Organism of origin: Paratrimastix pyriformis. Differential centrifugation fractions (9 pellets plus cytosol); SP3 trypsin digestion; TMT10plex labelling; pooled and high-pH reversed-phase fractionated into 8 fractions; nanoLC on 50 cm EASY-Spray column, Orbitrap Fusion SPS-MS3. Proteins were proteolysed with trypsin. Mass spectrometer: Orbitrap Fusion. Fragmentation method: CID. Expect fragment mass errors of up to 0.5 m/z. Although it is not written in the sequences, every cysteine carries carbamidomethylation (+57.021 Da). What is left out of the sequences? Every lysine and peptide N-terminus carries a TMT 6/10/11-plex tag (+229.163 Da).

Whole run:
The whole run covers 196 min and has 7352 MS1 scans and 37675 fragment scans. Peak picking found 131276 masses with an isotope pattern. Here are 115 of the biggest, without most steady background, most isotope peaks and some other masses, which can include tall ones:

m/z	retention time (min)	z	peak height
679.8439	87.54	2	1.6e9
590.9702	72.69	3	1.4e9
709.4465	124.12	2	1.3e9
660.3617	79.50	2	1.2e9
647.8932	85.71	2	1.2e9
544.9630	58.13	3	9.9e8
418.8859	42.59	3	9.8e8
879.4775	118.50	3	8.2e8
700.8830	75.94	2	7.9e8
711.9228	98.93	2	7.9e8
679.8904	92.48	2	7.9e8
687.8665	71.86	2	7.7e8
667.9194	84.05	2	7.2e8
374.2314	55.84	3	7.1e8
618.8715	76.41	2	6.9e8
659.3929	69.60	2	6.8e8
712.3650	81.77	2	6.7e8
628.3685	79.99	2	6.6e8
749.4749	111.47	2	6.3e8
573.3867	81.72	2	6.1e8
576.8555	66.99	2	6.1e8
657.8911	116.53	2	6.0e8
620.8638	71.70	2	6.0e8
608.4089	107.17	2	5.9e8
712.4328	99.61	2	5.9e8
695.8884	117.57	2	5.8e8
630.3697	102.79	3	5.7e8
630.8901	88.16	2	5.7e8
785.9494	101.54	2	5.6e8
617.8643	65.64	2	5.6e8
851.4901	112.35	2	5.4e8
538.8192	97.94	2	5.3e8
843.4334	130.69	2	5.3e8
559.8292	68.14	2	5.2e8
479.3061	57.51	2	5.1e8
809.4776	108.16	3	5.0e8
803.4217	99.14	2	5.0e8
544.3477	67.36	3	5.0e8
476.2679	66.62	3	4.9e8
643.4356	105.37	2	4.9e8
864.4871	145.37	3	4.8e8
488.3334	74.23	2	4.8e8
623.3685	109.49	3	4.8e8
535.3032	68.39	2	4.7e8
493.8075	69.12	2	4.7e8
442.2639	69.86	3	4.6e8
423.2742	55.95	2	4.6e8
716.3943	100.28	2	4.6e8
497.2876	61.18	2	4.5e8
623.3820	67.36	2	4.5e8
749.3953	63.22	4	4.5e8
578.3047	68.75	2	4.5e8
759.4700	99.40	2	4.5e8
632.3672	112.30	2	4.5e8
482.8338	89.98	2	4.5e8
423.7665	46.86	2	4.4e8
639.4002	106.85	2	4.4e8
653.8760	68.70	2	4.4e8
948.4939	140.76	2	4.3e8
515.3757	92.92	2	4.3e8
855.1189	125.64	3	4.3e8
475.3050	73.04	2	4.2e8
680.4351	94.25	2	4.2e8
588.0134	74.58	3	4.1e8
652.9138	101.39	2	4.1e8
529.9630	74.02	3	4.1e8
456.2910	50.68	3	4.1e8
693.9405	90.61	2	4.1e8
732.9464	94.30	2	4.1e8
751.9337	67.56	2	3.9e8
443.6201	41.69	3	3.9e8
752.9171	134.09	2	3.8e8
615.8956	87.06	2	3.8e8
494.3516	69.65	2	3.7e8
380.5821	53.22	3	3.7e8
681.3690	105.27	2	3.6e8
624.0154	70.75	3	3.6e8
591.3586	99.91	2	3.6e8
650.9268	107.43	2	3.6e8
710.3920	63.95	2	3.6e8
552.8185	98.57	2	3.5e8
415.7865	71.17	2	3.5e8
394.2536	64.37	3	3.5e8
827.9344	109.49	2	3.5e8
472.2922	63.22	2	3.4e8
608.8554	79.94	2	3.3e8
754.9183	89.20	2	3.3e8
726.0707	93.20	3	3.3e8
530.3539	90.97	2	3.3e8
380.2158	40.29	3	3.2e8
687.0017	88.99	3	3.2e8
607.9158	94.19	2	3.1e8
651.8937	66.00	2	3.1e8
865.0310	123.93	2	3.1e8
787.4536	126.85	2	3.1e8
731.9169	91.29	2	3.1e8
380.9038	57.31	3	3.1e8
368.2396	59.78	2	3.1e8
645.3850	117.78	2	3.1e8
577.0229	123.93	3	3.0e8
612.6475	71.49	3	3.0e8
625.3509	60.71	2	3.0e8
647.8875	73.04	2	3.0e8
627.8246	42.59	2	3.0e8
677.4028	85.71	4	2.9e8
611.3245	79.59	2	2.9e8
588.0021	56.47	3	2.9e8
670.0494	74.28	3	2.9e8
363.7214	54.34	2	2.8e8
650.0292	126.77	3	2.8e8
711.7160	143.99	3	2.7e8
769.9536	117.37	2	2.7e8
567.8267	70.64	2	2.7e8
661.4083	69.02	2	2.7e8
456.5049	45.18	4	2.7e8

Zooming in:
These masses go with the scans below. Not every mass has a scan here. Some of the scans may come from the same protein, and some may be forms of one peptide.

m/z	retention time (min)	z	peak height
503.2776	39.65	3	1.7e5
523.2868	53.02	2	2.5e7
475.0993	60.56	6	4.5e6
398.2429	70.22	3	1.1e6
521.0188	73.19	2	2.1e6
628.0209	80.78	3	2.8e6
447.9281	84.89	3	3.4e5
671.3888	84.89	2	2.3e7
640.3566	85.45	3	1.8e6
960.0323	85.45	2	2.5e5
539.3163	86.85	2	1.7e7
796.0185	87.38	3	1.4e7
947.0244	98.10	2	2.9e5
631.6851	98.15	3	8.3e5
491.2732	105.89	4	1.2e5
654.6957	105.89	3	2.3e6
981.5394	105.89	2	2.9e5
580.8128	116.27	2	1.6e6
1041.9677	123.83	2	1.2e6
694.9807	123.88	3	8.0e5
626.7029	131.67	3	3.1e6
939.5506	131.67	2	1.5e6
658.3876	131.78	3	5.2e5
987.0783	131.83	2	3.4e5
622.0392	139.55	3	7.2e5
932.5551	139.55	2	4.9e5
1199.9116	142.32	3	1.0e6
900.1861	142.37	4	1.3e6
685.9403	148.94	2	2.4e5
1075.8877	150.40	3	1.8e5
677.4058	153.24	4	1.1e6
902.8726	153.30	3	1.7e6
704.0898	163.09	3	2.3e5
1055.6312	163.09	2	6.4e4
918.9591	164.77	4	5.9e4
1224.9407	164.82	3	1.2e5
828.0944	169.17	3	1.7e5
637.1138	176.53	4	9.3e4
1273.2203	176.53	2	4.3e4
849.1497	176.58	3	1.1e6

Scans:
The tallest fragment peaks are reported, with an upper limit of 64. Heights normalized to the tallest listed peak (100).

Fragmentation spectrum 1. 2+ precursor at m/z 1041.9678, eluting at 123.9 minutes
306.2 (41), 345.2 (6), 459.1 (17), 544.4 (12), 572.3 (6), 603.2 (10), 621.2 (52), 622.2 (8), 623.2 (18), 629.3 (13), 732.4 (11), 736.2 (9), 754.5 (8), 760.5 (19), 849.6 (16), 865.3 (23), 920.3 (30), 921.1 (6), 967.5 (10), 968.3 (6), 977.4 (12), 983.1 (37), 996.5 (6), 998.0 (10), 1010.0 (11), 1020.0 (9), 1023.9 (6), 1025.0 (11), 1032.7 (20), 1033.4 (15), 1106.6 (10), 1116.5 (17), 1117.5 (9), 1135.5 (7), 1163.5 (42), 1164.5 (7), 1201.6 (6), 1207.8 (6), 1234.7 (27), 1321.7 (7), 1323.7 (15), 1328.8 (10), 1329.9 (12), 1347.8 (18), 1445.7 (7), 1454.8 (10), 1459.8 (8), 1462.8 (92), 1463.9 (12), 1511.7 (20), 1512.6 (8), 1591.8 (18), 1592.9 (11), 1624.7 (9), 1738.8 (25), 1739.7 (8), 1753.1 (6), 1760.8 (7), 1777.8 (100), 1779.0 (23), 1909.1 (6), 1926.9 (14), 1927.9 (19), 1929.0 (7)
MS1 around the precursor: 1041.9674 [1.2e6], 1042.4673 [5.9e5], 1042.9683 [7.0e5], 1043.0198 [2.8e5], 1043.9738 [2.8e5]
Peak assignments: [(306.2, "y2"), (345.2, "b1"), (459.1, "b2"), (544.4, "a3"), (572.3, "b3"), (621.2, "y5"), (622.2, "y5 isotope"), (629.3, "b4"), (732.4, "a5"), (736.2, "y6"), (760.5, "b5"), (849.6, "y7"), (920.3, "y8 or b6"), (977.4, "b7"), (1106.6, "y9"), (1135.5, "a8"), (1163.5, "y10"), (1164.5, "y10 isotope"), (1234.7, "b9"), (1323.7, "y11"), (1347.8, "b10"), (1445.7, "b11-NH3"), (1454.8, "y12"), (1462.8, "b11"), (1463.9, "b11 isotope"), (1511.7, "y13"), (1512.6, "y13 isotope"), (1591.8, "b12"), (1592.9, "b12 isotope"), (1624.7, "y14"), (1738.8, "y15"), (1739.7, "y15 isotope"), (1760.8, "b14-NH3"), (1777.8, "b14"), (1779.0, "b14 isotope"), (1909.1, "b15")]
Top candidate: DNLGMCGWALDEADMR (99%)

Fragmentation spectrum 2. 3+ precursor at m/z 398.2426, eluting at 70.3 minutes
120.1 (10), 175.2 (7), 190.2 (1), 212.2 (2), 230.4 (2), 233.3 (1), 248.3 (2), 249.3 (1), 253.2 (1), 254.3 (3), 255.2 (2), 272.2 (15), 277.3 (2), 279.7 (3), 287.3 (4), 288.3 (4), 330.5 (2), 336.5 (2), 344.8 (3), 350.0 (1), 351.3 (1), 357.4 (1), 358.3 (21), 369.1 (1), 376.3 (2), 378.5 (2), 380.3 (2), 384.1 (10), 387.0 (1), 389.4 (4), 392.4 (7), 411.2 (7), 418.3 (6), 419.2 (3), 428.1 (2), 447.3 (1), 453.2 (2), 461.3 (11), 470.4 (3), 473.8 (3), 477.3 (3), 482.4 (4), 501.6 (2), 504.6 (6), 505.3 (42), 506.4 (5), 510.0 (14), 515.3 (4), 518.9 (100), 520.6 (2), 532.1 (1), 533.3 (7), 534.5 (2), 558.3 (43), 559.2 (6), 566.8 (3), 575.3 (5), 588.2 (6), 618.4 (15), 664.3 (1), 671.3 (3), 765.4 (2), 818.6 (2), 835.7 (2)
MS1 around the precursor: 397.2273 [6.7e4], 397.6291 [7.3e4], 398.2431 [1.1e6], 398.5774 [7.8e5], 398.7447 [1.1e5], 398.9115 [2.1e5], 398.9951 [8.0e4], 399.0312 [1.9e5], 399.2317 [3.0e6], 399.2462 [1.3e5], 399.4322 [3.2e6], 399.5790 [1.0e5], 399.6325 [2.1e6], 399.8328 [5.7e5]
Peak assignments: [(120.1, "imm F"), (175.2, "y1"), (254.3, "y2-H2O"), (272.2, "y2"), (344.8, "y5++"), (358.3, "b1"), (418.3, "y6++"), (461.3, "b5++"), (477.3, "a2"), (505.3, "b2"), (506.4, "b2 isotope"), (510.0, "b6++"), (575.3, "y4"), (618.4, "b3")]
Top candidate: QFLFRPR (99%)

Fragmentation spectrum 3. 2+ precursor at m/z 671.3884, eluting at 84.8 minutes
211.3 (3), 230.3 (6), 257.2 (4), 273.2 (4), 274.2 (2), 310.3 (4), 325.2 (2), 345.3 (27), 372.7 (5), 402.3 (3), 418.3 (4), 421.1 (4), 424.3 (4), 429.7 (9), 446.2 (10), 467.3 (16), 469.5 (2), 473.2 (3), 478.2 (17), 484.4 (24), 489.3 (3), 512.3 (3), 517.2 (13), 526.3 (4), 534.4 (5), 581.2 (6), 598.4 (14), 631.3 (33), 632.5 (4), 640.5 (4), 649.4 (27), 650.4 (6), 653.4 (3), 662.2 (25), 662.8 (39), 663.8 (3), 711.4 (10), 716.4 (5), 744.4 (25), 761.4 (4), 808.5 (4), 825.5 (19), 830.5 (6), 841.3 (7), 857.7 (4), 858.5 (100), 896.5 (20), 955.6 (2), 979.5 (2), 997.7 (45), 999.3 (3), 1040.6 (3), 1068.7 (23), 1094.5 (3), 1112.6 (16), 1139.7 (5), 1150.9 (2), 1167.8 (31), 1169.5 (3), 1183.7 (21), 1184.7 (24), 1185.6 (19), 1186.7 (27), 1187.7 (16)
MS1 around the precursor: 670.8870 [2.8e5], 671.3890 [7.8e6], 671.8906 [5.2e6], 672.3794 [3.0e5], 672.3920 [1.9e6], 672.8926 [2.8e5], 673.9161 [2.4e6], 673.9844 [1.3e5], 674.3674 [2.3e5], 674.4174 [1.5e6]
Peak assignments: [(257.2, "y2-NH3"), (274.2, "y2"), (345.3, "b1"), (418.3, "a2"), (446.2, "b2"), (467.3, "y4-NH3"), (484.4, "y4"), (489.3, "a3"), (517.2, "b3"), (598.4, "y5"), (631.3, "b4"), (662.8, "prec-H2O++"), (711.4, "y6"), (716.4, "a5"), (744.4, "b5"), (808.5, "y7-NH3"), (825.5, "y7"), (830.5, "a6"), (858.5, "b6"), (896.5, "y8"), (955.6, "b7"), (979.5, "y9-H2O"), (997.7, "y9"), (1040.6, "a8"), (1068.7, "b8"), (1139.7, "a9"), (1167.8, "b9")]
Top candidate: DTANLNPLVR (99%)

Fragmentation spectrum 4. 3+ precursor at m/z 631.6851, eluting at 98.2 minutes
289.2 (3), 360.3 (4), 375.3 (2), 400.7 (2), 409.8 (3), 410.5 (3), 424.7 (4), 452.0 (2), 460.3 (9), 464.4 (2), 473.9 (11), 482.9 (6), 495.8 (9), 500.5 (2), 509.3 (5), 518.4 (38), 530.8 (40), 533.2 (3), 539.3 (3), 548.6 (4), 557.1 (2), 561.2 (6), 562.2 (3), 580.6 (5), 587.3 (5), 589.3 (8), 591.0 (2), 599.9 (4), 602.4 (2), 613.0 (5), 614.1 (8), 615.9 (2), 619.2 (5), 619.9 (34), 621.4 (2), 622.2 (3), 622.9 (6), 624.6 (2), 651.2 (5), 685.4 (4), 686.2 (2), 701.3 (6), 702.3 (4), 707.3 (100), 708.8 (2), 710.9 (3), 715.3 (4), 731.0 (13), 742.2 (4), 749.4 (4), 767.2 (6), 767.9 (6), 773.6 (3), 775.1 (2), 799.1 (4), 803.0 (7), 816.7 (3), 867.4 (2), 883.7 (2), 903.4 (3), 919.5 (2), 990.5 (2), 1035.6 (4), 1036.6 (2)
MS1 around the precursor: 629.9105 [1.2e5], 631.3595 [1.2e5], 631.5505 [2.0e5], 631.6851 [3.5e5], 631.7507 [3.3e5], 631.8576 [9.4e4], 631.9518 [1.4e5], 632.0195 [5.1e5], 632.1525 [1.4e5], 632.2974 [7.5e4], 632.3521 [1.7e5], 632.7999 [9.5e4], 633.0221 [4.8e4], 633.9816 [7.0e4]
Peak assignments: [(289.2, "y2"), (360.3, "y3"), (460.3, "b6++"), (495.8, "b7++"), (530.8, "b8-H2O++"), (587.3, "y5"), (685.4, "b4"), (715.3, "y6"), (903.4, "y8"), (919.5, "b6"), (990.5, "b7")]
Top candidate: TLQLYAASTQNLANR (90%)

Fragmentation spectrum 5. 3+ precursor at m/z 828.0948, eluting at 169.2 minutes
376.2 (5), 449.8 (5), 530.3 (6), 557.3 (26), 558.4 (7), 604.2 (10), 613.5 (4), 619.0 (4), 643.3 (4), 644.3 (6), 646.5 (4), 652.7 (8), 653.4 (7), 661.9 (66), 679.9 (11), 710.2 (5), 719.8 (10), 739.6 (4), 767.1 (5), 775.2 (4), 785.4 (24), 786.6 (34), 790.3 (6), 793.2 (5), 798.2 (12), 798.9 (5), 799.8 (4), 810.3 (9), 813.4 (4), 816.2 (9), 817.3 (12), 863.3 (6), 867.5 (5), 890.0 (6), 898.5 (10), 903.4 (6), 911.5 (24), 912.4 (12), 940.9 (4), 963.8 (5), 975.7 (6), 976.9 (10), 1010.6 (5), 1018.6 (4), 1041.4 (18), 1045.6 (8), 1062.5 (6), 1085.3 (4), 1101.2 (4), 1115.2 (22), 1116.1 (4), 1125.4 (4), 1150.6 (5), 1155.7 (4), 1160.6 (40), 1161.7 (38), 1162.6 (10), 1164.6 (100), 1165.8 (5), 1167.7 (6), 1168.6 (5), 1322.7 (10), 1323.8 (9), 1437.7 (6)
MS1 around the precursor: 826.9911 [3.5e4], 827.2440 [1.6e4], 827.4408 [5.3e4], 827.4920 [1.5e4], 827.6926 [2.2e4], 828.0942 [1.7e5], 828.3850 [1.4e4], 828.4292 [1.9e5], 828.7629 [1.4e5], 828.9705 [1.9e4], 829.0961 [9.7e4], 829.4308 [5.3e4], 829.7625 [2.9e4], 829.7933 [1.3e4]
Peak assignments: [(530.3, "y4"), (557.3, "b3"), (558.4, "b3 isotope"), (613.5, "y10++"), (643.3, "y5-H2O"), (644.3, "y5-NH3"), (661.9, "y11++"), (679.9, "b10++"), (719.8, "y12++"), (785.4, "b5"), (786.6, "b12++"), (793.2, "y13++"), (798.2, "y6"), (898.5, "b6"), (911.5, "y7 or b14++"), (976.9, "b15++"), (1010.6, "y8"), (1041.4, "b16++"), (1045.6, "b7"), (1160.6, "b8"), (1322.7, "y11"), (1323.8, "y11 isotope"), (1437.7, "y12")]
Top candidate: MPVPMIFDPTNVLHMQFVH (99%)

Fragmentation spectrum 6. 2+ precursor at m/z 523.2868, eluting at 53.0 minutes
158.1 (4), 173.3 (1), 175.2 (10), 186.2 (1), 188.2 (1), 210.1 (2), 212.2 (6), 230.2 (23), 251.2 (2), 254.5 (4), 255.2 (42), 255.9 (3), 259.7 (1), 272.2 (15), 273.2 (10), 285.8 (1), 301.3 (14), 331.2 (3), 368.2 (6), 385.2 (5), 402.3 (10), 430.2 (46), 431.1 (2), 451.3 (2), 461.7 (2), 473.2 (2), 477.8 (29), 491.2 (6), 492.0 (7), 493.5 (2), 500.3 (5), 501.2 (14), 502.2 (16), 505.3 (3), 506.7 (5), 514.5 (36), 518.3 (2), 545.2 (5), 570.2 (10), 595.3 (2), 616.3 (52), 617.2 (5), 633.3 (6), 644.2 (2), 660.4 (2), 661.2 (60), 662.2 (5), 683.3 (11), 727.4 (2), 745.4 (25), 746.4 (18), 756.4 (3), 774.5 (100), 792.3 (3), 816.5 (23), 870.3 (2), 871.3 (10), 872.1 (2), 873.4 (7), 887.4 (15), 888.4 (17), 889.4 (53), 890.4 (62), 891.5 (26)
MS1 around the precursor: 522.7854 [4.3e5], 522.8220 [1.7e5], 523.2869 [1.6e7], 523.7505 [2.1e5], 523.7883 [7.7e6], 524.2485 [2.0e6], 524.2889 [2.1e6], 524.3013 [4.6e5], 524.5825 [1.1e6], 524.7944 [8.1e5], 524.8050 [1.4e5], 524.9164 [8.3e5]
Peak assignments: [(158.1, "y1-NH3"), (175.2, "y1"), (255.2, "y2-NH3"), (272.2, "y2"), (301.3, "b1"), (368.2, "y3-NH3"), (385.2, "y3"), (402.3, "a2"), (430.2, "b2"), (431.1, "b2 isotope"), (473.2, "a3"), (501.2, "b3"), (514.5, "prec-H2O++"), (545.2, "y4"), (616.3, "y5"), (617.2, "y5 isotope"), (661.2, "b4"), (662.2, "b4 isotope"), (745.4, "y6"), (756.4, "b5-H2O"), (774.5, "b5"), (871.3, "b6")]
Top candidate: AEACLPR (99%)

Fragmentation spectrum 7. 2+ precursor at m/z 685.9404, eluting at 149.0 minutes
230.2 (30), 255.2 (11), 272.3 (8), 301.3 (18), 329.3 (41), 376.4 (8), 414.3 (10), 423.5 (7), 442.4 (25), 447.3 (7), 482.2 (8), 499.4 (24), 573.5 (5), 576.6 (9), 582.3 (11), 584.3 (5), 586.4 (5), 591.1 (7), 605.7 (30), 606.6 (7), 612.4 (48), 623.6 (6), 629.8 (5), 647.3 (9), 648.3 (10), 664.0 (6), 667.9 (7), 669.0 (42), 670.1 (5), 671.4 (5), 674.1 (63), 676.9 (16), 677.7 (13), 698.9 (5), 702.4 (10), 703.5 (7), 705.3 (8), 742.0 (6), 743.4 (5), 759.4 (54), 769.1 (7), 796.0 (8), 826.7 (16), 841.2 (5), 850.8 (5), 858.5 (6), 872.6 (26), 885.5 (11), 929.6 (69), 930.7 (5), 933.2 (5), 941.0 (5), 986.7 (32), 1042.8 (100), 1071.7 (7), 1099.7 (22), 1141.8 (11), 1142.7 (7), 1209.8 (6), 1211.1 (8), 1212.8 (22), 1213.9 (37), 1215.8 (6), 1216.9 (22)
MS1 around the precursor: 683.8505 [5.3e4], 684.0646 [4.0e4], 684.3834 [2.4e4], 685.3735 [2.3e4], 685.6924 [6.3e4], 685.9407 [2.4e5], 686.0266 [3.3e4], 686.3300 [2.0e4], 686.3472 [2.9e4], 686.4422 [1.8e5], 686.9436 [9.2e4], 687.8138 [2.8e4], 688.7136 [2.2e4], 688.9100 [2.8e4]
Peak assignments: [(255.2, "y2-NH3"), (272.3, "y2"), (301.3, "a1"), (329.3, "b1"), (414.3, "a2"), (442.4, "b2"), (499.4, "y4 or b3"), (612.4, "y5 or b4"), (676.9, "prec-H2O++"), (759.4, "y6"), (872.6, "b6 or y7"), (929.6, "y8"), (930.7, "y8 isotope"), (986.7, "b7"), (1042.8, "y9"), (1071.7, "a8"), (1099.7, "b8")]
Top candidate: VLGLFINLPR (99%)

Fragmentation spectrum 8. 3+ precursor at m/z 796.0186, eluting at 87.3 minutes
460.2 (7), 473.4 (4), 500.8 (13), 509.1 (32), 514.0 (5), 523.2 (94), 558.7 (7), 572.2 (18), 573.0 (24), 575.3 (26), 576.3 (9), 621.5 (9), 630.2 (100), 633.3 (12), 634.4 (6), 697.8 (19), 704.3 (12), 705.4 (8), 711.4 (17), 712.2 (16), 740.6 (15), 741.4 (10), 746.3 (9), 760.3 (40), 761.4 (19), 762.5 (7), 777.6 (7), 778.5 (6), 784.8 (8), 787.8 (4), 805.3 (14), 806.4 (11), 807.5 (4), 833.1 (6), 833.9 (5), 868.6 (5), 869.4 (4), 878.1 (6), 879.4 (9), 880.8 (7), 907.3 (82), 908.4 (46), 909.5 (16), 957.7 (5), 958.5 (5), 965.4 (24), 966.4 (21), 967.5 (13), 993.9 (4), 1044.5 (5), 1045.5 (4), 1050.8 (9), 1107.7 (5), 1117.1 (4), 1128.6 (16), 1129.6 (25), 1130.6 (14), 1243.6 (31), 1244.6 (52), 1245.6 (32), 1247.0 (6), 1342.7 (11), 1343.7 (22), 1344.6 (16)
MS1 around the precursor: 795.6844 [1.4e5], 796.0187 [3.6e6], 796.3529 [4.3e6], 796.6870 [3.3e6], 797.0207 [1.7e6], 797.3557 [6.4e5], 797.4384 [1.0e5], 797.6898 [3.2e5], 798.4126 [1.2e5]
Peak assignments: [(460.2, "b2"), (473.4, "y4"), (523.2, "b7++"), (572.2, "b8++"), (575.3, "b3"), (576.3, "b3 isotope"), (630.2, "b9++"), (633.3, "y5"), (634.4, "y5 isotope"), (704.3, "y6"), (711.4, "b10++"), (740.6, "y12++"), (760.3, "b5"), (761.4, "b5 isotope"), (805.3, "y7"), (879.4, "a6"), (907.3, "b6"), (908.4, "b6 isotope"), (957.7, "b14++"), (965.4, "y8"), (1044.5, "b7"), (1045.5, "b7 isotope"), (1128.6, "y9"), (1243.6, "y10"), (1342.7, "y11")]
Top candidate: DDDANFHVDYCTACANLR (99%)

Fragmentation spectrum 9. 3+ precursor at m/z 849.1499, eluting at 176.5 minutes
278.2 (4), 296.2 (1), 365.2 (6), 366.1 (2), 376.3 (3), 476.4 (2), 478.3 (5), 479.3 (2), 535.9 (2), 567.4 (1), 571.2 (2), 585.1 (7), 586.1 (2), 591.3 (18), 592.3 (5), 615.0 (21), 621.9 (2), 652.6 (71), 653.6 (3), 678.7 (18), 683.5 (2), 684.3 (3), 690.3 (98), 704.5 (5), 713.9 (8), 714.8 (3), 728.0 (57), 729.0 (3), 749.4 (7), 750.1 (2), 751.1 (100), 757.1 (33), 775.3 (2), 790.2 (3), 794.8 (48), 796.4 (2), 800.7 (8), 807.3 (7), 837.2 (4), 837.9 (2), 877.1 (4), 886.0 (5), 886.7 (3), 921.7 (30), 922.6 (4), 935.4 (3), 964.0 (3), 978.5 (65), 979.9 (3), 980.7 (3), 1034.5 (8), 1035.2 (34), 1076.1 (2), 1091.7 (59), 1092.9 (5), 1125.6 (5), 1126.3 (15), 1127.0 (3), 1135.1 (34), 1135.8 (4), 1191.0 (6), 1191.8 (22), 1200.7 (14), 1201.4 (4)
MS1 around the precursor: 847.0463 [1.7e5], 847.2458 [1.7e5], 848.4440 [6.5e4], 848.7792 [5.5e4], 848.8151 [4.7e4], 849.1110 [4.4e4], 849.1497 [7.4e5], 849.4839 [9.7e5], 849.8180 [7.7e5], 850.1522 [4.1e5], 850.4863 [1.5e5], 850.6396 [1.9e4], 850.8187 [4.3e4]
Peak assignments: [(278.2, "y2"), (365.2, "y3"), (366.1, "y3 isotope"), (478.3, "y4"), (479.3, "y4 isotope"), (591.3, "y5"), (592.3, "y5 isotope"), (621.9, "b8++"), (678.7, "b9++"), (704.5, "y6"), (749.4, "b11++"), (807.3, "b12++"), (886.0, "b14++"), (921.7, "b15++"), (978.5, "b16++"), (1034.5, "b17++"), (1135.1, "b19++"), (1200.7, "b20++")]
Top candidate: SKPEGIATLAADSAAILLSMQ (99%)

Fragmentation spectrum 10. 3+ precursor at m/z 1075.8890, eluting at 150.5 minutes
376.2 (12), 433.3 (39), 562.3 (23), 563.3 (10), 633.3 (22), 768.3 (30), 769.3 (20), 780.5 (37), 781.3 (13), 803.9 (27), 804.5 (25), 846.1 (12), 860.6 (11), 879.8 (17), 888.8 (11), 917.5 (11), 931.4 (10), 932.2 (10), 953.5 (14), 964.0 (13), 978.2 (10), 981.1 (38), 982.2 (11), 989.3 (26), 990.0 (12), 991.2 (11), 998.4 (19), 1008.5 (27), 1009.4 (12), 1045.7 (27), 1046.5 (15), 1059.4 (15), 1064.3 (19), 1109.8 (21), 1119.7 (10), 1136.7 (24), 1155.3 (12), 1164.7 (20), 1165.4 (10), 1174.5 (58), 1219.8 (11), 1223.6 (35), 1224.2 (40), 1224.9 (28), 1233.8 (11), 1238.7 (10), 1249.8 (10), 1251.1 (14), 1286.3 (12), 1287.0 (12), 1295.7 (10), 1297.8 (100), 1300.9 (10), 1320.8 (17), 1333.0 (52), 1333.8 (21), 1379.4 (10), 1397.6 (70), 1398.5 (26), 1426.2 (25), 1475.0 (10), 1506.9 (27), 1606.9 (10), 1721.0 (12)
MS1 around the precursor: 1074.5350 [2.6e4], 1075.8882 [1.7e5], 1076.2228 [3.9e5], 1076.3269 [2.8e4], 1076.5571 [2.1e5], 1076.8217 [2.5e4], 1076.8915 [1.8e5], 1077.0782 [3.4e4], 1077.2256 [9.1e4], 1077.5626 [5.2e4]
Peak assignments: [(376.2, "y1"), (433.3, "y2"), (562.3, "y3"), (563.3, "y3 isotope"), (633.3, "y4"), (768.3, "b12++"), (780.5, "y5"), (781.3, "y5 isotope"), (803.9, "b13++"), (846.1, "y14++"), (860.6, "b14++"), (888.8, "b15++"), (953.5, "b16++"), (989.3, "b17++"), (1008.5, "y7"), (1009.4, "y7 isotope"), (1045.7, "b18++"), (1109.8, "b19++"), (1136.7, "y8"), (1164.7, "b8"), (1174.5, "b20++"), (1223.6, "b21++"), (1249.8, "y9"), (1320.8, "y10"), (1333.0, "b23++"), (1397.6, "b24++"), (1506.9, "y12"), (1606.9, "b13")]
Top candidate: HIDTAYAYGNEAAIGEALQEVFAEGK (99%)

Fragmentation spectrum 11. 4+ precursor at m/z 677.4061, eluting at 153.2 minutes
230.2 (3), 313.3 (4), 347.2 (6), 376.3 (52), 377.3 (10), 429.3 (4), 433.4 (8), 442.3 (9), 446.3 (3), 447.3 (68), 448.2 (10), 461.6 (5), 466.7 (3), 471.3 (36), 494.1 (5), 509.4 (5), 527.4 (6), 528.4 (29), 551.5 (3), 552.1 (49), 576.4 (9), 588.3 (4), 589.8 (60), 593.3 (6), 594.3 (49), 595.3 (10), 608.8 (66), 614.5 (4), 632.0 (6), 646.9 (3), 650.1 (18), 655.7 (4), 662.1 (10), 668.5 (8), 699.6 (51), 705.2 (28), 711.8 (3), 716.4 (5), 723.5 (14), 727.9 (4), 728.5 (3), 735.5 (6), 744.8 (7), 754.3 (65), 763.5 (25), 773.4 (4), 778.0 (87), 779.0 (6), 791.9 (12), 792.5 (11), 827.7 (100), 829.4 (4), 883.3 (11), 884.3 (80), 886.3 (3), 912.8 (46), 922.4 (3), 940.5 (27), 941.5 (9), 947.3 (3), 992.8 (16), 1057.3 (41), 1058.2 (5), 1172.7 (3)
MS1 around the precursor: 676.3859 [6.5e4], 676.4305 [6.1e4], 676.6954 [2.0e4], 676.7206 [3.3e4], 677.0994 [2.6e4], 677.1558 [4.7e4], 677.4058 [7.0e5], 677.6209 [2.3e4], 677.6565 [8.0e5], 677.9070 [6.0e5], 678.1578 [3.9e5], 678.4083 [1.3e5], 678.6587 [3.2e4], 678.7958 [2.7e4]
Peak assignments: [(376.3, "y1"), (377.3, "y1 isotope"), (429.3, "y2-H2O"), (442.3, "y5++"), (447.3, "y2"), (448.2, "y2 isotope"), (471.3, "b3"), (527.4, "y7++"), (576.4, "y3-H2O"), (594.3, "y3"), (595.3, "y3 isotope"), (650.1, "b8++"), (699.6, "b9++"), (705.2, "y12++"), (723.5, "y4"), (763.5, "b11++"), (791.9, "b12++"), (827.7, "b13++"), (883.3, "y5 or y15++"), (884.3, "b14++"), (912.8, "b15++"), (922.4, "y6-H2O"), (940.5, "y6"), (941.5, "y6 isotope"), (992.8, "b16++"), (1057.3, "b17++")]
Top candidate: LGALKPFLVGAGALGCEFAK (99%)

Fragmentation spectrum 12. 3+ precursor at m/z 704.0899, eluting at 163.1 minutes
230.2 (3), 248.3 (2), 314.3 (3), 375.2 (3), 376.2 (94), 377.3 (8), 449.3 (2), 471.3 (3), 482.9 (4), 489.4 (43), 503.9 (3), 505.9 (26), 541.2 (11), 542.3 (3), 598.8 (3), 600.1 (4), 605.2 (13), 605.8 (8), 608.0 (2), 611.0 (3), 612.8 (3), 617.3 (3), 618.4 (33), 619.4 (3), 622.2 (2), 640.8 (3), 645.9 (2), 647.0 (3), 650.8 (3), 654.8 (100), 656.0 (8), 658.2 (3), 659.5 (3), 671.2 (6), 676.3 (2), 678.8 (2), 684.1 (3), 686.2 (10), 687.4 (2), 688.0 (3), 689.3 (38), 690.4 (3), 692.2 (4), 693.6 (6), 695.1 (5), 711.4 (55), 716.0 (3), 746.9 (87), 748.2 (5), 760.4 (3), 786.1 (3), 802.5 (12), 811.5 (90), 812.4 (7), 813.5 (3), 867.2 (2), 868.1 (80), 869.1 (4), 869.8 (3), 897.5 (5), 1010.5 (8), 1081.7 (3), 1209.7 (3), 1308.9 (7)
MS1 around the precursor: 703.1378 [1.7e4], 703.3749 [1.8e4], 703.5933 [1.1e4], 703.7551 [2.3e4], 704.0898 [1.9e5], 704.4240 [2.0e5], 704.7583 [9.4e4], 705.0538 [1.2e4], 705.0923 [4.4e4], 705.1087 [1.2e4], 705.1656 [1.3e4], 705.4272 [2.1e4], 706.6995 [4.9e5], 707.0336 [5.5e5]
Peak assignments: [(376.2, "y1"), (377.3, "y1 isotope"), (471.3, "y2-H2O"), (489.4, "y2"), (505.9, "b7++"), (541.2, "b8++"), (605.2, "b9++"), (618.4, "y3"), (619.4, "y3 isotope"), (654.8, "b10++"), (686.2, "b4"), (687.4, "b4 isotope"), (689.3, "y4"), (690.4, "y4 isotope"), (711.4, "b11++"), (746.9, "b12++"), (802.5, "y5"), (811.5, "b13++"), (868.1, "b14++"), (897.5, "b6"), (1010.5, "b7"), (1081.7, "b8"), (1209.7, "b9"), (1308.9, "b10")]
Top candidate: LVEDPNIAQVLAELK (99%)

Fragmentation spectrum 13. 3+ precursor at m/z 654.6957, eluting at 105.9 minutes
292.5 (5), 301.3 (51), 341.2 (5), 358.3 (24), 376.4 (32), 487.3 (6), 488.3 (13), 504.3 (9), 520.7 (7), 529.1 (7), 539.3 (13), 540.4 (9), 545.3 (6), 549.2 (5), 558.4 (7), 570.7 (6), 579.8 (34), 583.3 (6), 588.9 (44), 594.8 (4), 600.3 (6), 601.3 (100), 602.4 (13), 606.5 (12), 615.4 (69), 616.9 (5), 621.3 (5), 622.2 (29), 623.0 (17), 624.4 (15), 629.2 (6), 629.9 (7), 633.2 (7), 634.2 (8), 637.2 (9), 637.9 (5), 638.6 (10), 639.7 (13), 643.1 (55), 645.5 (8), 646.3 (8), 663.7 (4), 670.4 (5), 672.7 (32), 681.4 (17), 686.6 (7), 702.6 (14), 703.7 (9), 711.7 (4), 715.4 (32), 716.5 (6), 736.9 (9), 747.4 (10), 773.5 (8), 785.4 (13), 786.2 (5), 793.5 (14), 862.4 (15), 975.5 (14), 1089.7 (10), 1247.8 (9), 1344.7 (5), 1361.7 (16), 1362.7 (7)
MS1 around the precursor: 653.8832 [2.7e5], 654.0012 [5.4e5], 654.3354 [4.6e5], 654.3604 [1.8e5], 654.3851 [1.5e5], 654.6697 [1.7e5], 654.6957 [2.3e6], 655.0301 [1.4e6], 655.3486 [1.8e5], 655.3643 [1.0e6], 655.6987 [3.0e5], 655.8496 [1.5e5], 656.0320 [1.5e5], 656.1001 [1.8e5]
Peak assignments: [(301.3, "y3++"), (358.3, "y4++ or y1-H2O"), (376.4, "y1"), (487.3, "y2-NH3"), (488.3, "b2-H2O or b6++"), (504.3, "y2"), (545.3, "b7++"), (579.8, "b8-H2O++"), (583.3, "y3-H2O"), (588.9, "b8++"), (601.3, "y3"), (602.4, "y3 isotope"), (615.4, "b9-H2O++"), (624.4, "b9++"), (634.2, "b3"), (672.7, "b10-H2O++"), (681.4, "b10++"), (715.4, "y4"), (716.5, "y4 isotope"), (747.4, "b4"), (785.4, "b12-H2O++ or b12-NH3++"), (793.5, "y12-H2O++"), (862.4, "b5"), (975.5, "b6"), (1089.7, "b7"), (1344.7, "b10-NH3"), (1361.7, "b10"), (1362.7, "b10 isotope")]
Top candidate: EFQLDLNSANPQK (99%)

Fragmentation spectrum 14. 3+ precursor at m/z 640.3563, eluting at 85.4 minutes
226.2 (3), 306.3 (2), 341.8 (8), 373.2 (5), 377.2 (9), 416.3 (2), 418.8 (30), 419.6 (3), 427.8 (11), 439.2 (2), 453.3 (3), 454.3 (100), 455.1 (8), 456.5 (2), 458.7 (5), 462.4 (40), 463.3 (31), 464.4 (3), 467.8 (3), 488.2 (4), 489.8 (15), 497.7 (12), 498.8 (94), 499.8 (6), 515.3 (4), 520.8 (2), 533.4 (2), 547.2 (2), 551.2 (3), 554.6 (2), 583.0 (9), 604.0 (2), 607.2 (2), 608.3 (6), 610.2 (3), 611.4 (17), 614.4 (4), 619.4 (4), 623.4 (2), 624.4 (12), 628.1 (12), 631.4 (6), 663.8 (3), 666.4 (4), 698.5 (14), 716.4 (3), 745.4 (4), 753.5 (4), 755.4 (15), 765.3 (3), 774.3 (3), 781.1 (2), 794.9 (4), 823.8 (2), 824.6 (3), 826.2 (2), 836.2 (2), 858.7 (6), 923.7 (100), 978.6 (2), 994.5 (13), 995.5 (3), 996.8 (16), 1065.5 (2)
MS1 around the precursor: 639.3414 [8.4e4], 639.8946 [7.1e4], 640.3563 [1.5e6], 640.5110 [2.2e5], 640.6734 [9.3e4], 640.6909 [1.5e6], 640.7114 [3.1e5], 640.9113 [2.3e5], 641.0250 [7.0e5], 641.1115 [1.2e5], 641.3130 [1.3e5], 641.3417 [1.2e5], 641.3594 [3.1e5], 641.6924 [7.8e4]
Peak assignments: [(373.2, "y3"), (377.2, "b7++"), (427.8, "b8++"), (454.3, "b9-H2O++"), (462.4, "y9++"), (488.2, "y4"), (489.8, "b10-H2O++"), (497.7, "y10++"), (498.8, "b10++"), (533.4, "y11++"), (583.0, "b12++"), (611.4, "b5"), (619.4, "y13++"), (698.5, "y6"), (753.5, "b7"), (755.4, "y7"), (978.6, "b10-H2O"), (994.5, "y10"), (995.5, "y10 isotope"), (996.8, "b10"), (1065.5, "y11")]
Top candidate: APAAAAATAAPAGPIDPTR (99%)

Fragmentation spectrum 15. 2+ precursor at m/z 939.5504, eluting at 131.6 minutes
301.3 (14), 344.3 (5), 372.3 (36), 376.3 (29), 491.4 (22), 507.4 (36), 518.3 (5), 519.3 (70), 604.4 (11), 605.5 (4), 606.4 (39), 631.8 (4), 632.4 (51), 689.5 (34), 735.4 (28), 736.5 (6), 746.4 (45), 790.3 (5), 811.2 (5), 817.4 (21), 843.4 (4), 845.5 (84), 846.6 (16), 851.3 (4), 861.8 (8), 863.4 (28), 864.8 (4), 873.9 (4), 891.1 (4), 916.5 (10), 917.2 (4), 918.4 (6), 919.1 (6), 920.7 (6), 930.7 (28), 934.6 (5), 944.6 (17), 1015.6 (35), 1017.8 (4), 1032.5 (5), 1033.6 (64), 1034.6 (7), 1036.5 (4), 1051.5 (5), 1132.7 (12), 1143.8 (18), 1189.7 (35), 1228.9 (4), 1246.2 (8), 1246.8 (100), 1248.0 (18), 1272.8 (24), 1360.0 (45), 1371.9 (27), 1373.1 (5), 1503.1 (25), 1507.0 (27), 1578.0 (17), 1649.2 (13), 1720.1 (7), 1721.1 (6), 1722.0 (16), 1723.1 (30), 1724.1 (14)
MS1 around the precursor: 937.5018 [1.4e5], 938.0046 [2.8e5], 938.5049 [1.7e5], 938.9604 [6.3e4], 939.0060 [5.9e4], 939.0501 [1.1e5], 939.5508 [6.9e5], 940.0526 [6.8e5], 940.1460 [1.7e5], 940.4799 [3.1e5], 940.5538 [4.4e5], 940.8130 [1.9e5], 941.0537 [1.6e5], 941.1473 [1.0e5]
Peak assignments: [(301.3, "b1"), (344.3, "a2"), (372.3, "b2"), (376.3, "y1"), (491.4, "a3"), (507.4, "y2"), (519.3, "b3"), (604.4, "a4"), (606.4, "y3"), (632.4, "b4"), (689.5, "b5"), (735.4, "y4"), (736.5, "y4 isotope"), (746.4, "b6"), (845.5, "b7"), (846.6, "b7 isotope"), (863.4, "y5"), (916.5, "y6-H2O or a8"), (930.7, "prec-H2O++"), (934.6, "y6"), (944.6, "b8"), (1015.6, "b9"), (1033.6, "y7"), (1034.6, "y7 isotope"), (1132.7, "y8"), (1143.8, "b10"), (1189.7, "y9"), (1228.9, "y10-H2O"), (1246.8, "y10"), (1248.0, "y10 isotope"), (1272.8, "b11"), (1360.0, "y11"), (1371.9, "b12"), (1373.1, "b12 isotope"), (1503.1, "b13"), (1507.0, "y12"), (1578.0, "y13")]
Top candidate: AAFLGGVVAQEVMK (99%)

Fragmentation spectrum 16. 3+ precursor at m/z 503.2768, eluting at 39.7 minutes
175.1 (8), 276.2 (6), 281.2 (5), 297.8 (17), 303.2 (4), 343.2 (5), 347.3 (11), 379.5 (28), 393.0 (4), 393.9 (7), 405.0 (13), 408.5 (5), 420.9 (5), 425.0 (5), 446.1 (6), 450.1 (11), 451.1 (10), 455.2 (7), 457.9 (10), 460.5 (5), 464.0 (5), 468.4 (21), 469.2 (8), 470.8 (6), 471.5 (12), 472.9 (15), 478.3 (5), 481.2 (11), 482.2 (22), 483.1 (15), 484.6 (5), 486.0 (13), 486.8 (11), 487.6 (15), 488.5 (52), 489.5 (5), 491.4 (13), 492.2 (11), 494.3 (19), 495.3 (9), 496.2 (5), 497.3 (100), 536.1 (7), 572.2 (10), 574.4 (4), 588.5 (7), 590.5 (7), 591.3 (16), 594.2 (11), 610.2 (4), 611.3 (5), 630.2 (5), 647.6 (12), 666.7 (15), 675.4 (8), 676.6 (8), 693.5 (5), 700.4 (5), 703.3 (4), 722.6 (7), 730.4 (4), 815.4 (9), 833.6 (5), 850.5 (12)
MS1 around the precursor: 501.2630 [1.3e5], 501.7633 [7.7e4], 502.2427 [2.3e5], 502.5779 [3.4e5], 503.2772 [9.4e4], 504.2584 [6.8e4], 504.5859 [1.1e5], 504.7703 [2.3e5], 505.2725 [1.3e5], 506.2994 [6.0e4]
Peak assignments: no assignments
Top candidate: no confident match

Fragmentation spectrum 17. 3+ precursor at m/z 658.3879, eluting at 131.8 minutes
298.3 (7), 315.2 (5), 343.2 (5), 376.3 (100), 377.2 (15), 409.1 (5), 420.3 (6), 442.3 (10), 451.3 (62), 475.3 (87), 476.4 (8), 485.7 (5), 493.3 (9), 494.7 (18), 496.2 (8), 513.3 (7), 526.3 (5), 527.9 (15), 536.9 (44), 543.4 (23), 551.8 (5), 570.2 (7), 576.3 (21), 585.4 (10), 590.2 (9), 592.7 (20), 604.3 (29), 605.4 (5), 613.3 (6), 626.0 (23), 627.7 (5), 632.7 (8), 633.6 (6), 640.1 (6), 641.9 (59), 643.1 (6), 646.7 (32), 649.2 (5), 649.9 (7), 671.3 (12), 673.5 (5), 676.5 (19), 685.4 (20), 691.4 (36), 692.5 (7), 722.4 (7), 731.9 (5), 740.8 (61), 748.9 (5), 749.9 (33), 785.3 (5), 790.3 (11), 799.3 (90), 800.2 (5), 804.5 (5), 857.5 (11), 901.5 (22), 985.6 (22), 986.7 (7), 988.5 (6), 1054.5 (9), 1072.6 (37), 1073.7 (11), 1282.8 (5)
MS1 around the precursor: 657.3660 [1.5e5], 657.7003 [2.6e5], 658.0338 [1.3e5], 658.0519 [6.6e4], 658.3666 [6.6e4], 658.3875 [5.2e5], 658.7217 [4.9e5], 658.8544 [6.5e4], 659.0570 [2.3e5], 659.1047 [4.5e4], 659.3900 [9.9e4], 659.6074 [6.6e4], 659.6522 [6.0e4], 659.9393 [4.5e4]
Peak assignments: [(315.2, "a1"), (343.2, "b1"), (376.3, "y1"), (377.2, "y1 isotope"), (451.3, "y6++"), (475.3, "y2"), (476.4, "y2 isotope"), (493.3, "b7++"), (494.7, "y7++"), (513.3, "b3"), (527.9, "b8-H2O++"), (536.9, "b8++"), (570.2, "b4"), (576.3, "b9-H2O++"), (585.4, "b9++"), (604.3, "y3"), (605.4, "y3 isotope"), (641.9, "b10++"), (671.3, "b5"), (673.5, "y4-H2O"), (676.5, "b11-H2O++"), (685.4, "b11++"), (691.4, "y4"), (692.5, "y4 isotope"), (740.8, "b12-H2O++"), (749.9, "b12++"), (790.3, "b13-H2O++"), (799.3, "b13++"), (804.5, "y5"), (857.5, "b6"), (901.5, "y6"), (985.6, "b7"), (986.7, "b7 isotope"), (988.5, "y7"), (1054.5, "b8-H2O"), (1072.6, "b8"), (1073.7, "b8 isotope"), (1282.8, "b10")]
Top candidate: IGLGTWQSPLSEVK (99%)

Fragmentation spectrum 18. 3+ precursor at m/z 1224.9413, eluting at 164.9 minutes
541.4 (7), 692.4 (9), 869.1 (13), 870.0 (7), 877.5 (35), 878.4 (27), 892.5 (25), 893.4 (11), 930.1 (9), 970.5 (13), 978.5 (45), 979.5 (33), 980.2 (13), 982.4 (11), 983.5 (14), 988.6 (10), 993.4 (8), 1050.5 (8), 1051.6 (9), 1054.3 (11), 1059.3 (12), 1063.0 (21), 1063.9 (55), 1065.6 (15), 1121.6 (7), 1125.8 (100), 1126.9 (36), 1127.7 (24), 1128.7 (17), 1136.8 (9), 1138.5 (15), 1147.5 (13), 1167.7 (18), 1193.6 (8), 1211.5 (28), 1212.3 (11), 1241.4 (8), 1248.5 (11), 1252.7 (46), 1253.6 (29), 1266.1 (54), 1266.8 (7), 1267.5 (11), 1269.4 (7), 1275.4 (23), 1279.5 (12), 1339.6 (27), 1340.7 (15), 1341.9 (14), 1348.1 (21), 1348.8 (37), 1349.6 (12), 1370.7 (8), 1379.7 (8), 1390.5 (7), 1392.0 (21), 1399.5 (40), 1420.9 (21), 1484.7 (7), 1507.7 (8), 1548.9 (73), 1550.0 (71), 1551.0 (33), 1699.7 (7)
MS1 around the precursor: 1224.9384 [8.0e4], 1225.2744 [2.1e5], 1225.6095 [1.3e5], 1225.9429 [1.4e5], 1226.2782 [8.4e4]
Peak assignments: [(692.4, "b4"), (877.5, "y8"), (892.5, "b6"), (893.4, "b6 isotope"), (978.5, "y9"), (1050.5, "b8"), (1063.0, "y19++"), (1125.8, "y10"), (1126.9, "y10 isotope"), (1167.7, "b20++"), (1211.5, "y22++"), (1252.7, "b10"), (1253.6, "b10 isotope"), (1348.1, "b23++ or y25++"), (1420.9, "b12"), (1548.9, "b13"), (1550.0, "b13 isotope")]
Top candidate: TM(ox)TLSLSASDPAQPDDVDDETIFTPDVVVVLH (90%)

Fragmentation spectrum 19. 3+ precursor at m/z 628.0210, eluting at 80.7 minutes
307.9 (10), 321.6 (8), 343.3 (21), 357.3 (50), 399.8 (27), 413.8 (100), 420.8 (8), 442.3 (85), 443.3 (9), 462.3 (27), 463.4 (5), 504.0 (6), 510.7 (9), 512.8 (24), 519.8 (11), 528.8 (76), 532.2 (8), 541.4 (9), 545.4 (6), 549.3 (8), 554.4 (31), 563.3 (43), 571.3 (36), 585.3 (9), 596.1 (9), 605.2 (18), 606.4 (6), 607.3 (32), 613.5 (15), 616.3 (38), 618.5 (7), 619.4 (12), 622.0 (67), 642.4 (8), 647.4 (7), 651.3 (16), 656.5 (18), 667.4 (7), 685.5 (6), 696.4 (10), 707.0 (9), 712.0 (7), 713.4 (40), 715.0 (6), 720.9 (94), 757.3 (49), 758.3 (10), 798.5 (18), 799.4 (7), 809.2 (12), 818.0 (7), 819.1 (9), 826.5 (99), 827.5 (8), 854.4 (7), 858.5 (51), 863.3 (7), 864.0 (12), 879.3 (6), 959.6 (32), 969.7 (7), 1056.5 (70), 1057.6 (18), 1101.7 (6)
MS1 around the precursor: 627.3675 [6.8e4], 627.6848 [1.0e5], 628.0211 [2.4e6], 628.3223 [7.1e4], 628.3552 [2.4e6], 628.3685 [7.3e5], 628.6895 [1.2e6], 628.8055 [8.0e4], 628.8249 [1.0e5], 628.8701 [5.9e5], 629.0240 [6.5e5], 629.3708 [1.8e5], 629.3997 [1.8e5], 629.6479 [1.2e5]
Peak assignments: [(321.6, "b4++"), (357.3, "b5++"), (413.8, "b6++"), (420.8, "y7-H2O++"), (442.3, "y4"), (443.3, "y4 isotope"), (462.3, "b7++"), (512.8, "b8++"), (519.8, "y9-H2O++"), (528.8, "y9++"), (563.3, "b9++"), (571.3, "y5"), (585.3, "y10++"), (622.0, "prec-H2O+++"), (642.4, "b4"), (656.5, "y12++ or b10++"), (685.5, "a5"), (696.4, "b5-NH3"), (712.0, "b11-H2O++"), (713.4, "b5 or y13++"), (720.9, "b11++"), (757.3, "y6"), (758.3, "y6 isotope"), (798.5, "a6"), (819.1, "b13++"), (826.5, "b6"), (827.5, "b6 isotope"), (854.4, "b14++"), (858.5, "y7"), (1056.5, "y9"), (1057.6, "y9 isotope")]
Top candidate: RANAALPTTWEPVAR (99%)

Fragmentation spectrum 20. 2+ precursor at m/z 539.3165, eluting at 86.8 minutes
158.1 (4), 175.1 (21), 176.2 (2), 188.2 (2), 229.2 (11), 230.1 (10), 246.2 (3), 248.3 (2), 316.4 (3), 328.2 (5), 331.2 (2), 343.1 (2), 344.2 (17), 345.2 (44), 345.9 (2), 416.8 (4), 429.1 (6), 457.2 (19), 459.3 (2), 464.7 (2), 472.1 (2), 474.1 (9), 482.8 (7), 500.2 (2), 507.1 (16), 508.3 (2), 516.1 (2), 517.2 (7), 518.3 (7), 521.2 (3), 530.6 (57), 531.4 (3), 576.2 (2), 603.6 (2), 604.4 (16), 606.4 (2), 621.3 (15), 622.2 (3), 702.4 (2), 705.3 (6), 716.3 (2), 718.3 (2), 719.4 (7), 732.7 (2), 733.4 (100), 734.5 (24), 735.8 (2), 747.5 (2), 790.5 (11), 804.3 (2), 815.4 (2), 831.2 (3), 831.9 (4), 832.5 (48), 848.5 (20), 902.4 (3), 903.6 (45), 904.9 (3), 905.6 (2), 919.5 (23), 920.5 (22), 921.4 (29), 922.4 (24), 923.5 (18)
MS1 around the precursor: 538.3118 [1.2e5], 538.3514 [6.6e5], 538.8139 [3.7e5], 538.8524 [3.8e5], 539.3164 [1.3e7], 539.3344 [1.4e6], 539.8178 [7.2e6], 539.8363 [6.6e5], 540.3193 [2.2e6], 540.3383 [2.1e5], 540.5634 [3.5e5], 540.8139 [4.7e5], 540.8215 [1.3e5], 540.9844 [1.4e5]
Peak assignments: [(158.1, "y1-NH3"), (175.1, "y1"), (246.2, "y2"), (316.4, "a1"), (328.2, "y3-NH3"), (344.2, "b1"), (345.2, "y3"), (457.2, "b2 or y4-NH3"), (530.6, "prec-H2O++"), (604.4, "b3"), (621.3, "y5"), (622.2, "y5 isotope"), (733.4, "b4"), (832.5, "b5"), (903.6, "b6")]
Top candidate: NLFEVAR (99%)

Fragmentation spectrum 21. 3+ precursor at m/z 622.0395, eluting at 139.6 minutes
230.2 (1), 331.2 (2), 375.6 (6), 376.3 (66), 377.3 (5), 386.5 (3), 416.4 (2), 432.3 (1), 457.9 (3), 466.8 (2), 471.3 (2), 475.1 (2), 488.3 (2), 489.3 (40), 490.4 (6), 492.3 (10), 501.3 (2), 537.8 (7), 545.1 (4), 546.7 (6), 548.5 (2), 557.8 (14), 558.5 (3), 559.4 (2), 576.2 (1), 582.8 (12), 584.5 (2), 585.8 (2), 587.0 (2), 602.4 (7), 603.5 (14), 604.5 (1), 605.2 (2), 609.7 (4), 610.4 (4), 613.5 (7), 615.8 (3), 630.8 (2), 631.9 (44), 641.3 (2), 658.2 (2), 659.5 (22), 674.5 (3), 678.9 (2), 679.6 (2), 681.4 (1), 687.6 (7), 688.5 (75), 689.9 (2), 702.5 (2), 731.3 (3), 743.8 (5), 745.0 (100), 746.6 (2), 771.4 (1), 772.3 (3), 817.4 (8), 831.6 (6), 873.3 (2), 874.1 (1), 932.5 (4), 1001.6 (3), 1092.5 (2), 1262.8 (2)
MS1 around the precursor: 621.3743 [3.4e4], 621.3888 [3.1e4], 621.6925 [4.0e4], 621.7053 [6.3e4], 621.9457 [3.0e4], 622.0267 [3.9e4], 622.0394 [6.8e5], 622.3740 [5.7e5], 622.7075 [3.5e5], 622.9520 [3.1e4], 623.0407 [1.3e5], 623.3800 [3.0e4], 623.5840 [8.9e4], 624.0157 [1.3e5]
Peak assignments: [(376.3, "y1"), (377.3, "y1 isotope"), (489.3, "y2"), (490.4, "y2 isotope"), (492.3, "b2"), (537.8, "b7-H2O++"), (602.4, "y3"), (603.5, "b8++"), (631.9, "b9++"), (659.5, "y4"), (688.5, "b10++"), (702.5, "b4"), (745.0, "b11++"), (772.3, "y5"), (831.6, "b5"), (1092.5, "b7"), (1262.8, "b9")]
Top candidate: VYPLETCLGLLK (99%)

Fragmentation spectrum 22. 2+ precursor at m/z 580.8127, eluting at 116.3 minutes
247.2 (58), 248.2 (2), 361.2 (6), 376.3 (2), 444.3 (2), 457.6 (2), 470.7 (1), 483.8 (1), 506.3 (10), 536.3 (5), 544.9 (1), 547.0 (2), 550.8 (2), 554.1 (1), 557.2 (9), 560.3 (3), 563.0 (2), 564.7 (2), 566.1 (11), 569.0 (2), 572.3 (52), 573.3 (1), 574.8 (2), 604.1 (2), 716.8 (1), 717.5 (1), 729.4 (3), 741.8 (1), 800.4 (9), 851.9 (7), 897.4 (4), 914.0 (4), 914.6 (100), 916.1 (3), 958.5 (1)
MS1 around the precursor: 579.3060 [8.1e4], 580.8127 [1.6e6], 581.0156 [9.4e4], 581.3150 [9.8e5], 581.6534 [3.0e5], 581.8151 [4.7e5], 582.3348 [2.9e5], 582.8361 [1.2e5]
Peak assignments: [(247.2, "y2"), (361.2, "y3"), (557.2, "b3"), (604.1, "y6"), (729.4, "b5"), (800.4, "b6"), (897.4, "b7-NH3"), (914.6, "b7")]
Top candidate: TLLGDANPM (99%)

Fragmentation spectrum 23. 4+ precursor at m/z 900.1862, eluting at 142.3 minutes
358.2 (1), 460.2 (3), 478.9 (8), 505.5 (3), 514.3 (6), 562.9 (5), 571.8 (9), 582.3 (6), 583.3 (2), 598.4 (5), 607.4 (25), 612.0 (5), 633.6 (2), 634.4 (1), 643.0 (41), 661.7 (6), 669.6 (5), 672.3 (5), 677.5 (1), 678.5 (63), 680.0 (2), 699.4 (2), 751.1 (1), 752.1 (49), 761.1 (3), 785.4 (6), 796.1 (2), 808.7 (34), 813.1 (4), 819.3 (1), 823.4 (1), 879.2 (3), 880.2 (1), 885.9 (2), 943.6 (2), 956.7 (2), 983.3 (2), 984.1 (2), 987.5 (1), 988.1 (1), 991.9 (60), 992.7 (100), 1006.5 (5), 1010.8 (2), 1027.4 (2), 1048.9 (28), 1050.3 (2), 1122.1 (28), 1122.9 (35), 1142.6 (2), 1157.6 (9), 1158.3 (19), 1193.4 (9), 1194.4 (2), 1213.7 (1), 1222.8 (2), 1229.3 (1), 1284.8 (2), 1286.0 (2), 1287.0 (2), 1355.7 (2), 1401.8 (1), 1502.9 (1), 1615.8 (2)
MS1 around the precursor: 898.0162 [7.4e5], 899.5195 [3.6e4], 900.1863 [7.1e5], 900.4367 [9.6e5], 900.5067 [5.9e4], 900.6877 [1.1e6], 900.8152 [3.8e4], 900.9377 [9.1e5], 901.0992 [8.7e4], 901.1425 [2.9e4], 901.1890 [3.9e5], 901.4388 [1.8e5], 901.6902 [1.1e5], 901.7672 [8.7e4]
Peak assignments: [(460.2, "b2"), (478.9, "b7++"), (514.3, "b8++"), (571.8, "b9++"), (582.3, "y4"), (583.3, "y4 isotope"), (607.4, "b10++"), (612.0, "y8++"), (643.0, "b11++"), (661.7, "y15+++"), (669.6, "y9++"), (672.3, "b4"), (678.5, "b12++"), (699.4, "y16+++"), (752.1, "b13++"), (785.4, "b5"), (808.7, "b14++"), (813.1, "y12++"), (991.9, "y15++"), (1048.9, "y16++"), (1122.1, "y17++ or b20-H2O++"), (1157.6, "y18++"), (1193.4, "y19++"), (1284.8, "b11"), (1355.7, "b12"), (1615.8, "b14")]
Top candidate: DDPDLNGADAAAFLPNFGDDDPDAKPFYR (99%)

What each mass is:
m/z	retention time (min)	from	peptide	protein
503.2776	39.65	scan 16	unassigned	-
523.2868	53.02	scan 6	AEACLPR	Ubiquitin-activating enzyme E1 1 (A0ABQ8UWM5)
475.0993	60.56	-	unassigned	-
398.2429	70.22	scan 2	QFLFRPR	Ubiquitin-activating enzyme E1 1 (A0ABQ8UWM5)
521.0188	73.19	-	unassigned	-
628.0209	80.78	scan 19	RANAALPTTWEPVAR	Ubiquitin-activating enzyme E1 1 (A0ABQ8UWM5)
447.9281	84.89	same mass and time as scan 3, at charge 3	DTANLNPLVR	Adaptor protein complex 1/2 (AP-1/2) (A0ABQ8UQC8)
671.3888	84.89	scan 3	DTANLNPLVR	Adaptor protein complex 1/2 (AP-1/2) (A0ABQ8UQC8)
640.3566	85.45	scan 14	APAAAAATAAPAGPIDPTR	DnaJ subfamily C member 2 (A0ABQ8UIU4)
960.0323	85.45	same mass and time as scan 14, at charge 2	APAAAAATAAPAGPIDPTR	DnaJ subfamily C member 2 (A0ABQ8UIU4)
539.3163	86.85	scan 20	NLFEVAR	Adaptor protein complex 1/2 (AP-1/2) (A0ABQ8UQC8)
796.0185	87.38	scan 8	DDDANFHVDYCTACANLR	Ubiquitin-activating enzyme E1 1 (A0ABQ8UWM5)
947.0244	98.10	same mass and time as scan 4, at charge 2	TLQLYAASTQNLANR	DnaJ subfamily C member 2 (A0ABQ8UIU4)
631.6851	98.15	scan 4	TLQLYAASTQNLANR	DnaJ subfamily C member 2 (A0ABQ8UIU4)
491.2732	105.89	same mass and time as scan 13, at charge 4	EFQLDLNSANPQK	Adaptor protein complex 1/2 (AP-1/2) (A0ABQ8UQC8)
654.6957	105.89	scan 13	EFQLDLNSANPQK	Adaptor protein complex 1/2 (AP-1/2) (A0ABQ8UQC8)
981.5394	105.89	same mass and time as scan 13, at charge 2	EFQLDLNSANPQK	Adaptor protein complex 1/2 (AP-1/2) (A0ABQ8UQC8)
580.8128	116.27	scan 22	TLLGDANPM	Adaptor protein complex 1/2 (AP-1/2) (A0ABQ8UQC8)
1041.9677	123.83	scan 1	DNLGMCGWALDEADMR	Aldose reductase A (A0ABQ8UHV1)
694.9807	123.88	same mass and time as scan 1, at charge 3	DNLGMCGWALDEADMR	Aldose reductase A (A0ABQ8UHV1)
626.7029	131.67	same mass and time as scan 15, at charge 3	AAFLGGVVAQEVMK	Ubiquitin-activating enzyme E1 1 (A0ABQ8UWM5)
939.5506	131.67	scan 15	AAFLGGVVAQEVMK	Ubiquitin-activating enzyme E1 1 (A0ABQ8UWM5)
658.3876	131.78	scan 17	IGLGTWQSPLSEVK	Aldose reductase A (A0ABQ8UHV1)
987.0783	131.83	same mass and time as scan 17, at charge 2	IGLGTWQSPLSEVK	Aldose reductase A (A0ABQ8UHV1)
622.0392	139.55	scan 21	VYPLETCLGLLK	Adaptor protein complex 1/2 (AP-1/2) (A0ABQ8UQC8)
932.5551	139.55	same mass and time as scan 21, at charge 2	VYPLETCLGLLK	Adaptor protein complex 1/2 (AP-1/2) (A0ABQ8UQC8)
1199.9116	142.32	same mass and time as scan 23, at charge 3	DDPDLNGADAAAFLPNFGDDDPDAKPFYR	DnaJ subfamily C member 2 (A0ABQ8UIU4)
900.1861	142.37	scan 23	DDPDLNGADAAAFLPNFGDDDPDAKPFYR	DnaJ subfamily C member 2 (A0ABQ8UIU4)
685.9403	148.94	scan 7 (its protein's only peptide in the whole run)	VLGLFINLPR	Uncharacterized protein (A0ABQ8UFH7) (rests on one peptide)
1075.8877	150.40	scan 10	HIDTAYAYGNEAAIGEALQEVFAEGK	Aldose reductase A (A0ABQ8UHV1)
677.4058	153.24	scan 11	LGALKPFLVGAGALGCEFAK	Ubiquitin-activating enzyme E1 1 (A0ABQ8UWM5)
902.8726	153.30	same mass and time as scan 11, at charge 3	LGALKPFLVGAGALGCEFAK	Ubiquitin-activating enzyme E1 1 (A0ABQ8UWM5)
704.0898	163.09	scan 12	LVEDPNIAQVLAELK	Adaptor protein complex 1/2 (AP-1/2) (A0ABQ8UQC8)
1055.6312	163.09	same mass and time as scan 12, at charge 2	LVEDPNIAQVLAELK	Adaptor protein complex 1/2 (AP-1/2) (A0ABQ8UQC8)
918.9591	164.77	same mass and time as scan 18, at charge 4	TM(ox)TLSLSASDPAQPDDVDDETIFTPDVVVVLH	Ubiquitin-activating enzyme E1 1 (A0ABQ8UWM5)
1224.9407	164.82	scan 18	TM(ox)TLSLSASDPAQPDDVDDETIFTPDVVVVLH	Ubiquitin-activating enzyme E1 1 (A0ABQ8UWM5)
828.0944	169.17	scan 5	MPVPMIFDPTNVLHMQFVH	Ubiquitin-activating enzyme E1 1 (A0ABQ8UWM5)
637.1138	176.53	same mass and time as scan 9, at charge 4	SKPEGIATLAADSAAILLSMQ	Adaptor protein complex 1/2 (AP-1/2) (A0ABQ8UQC8)
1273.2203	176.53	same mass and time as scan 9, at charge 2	SKPEGIATLAADSAAILLSMQ	Adaptor protein complex 1/2 (AP-1/2) (A0ABQ8UQC8)
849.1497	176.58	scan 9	SKPEGIATLAADSAAILLSMQ	Adaptor protein complex 1/2 (AP-1/2) (A0ABQ8UQC8)

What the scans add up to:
- Scans 1, 10 and 17: 3 peptides of Aldose reductase A (PAPYR_6365, A0ABQ8UHV1). These scans cover residues 16-29, 42-67 and 271-286 of its 309 residues.
- Scans 2, 5, 6, 8, 11, 15, 18 and 19: 8 peptides of Ubiquitin-activating enzyme E1 1 (PAPYR_214, A0ABQ8UWM5). These scans cover residues 95-101, 373-387, 416-429, 481-500, 532-538, 773-791, 886-903 and 1088-1119 of its 1119 residues.
- Scans 3, 9, 12, 13, 20, 21 and 22: 7 peptides of Adaptor protein complex 1/2 (AP-1/2) (PAPYR_2423, A0ABQ8UQC8). These scans cover residues 18-30, 95-104, 168-176, 345-359, 851-862, 865-871 and 915-935 of its 935 residues.
- Scans 4, 14 and 23: 3 peptides of DnaJ subfamily C member 2 (PAPYR_7162, A0ABQ8UIU4). These scans cover residues 23-37, 82-110 and 780-798 of its 1146 residues.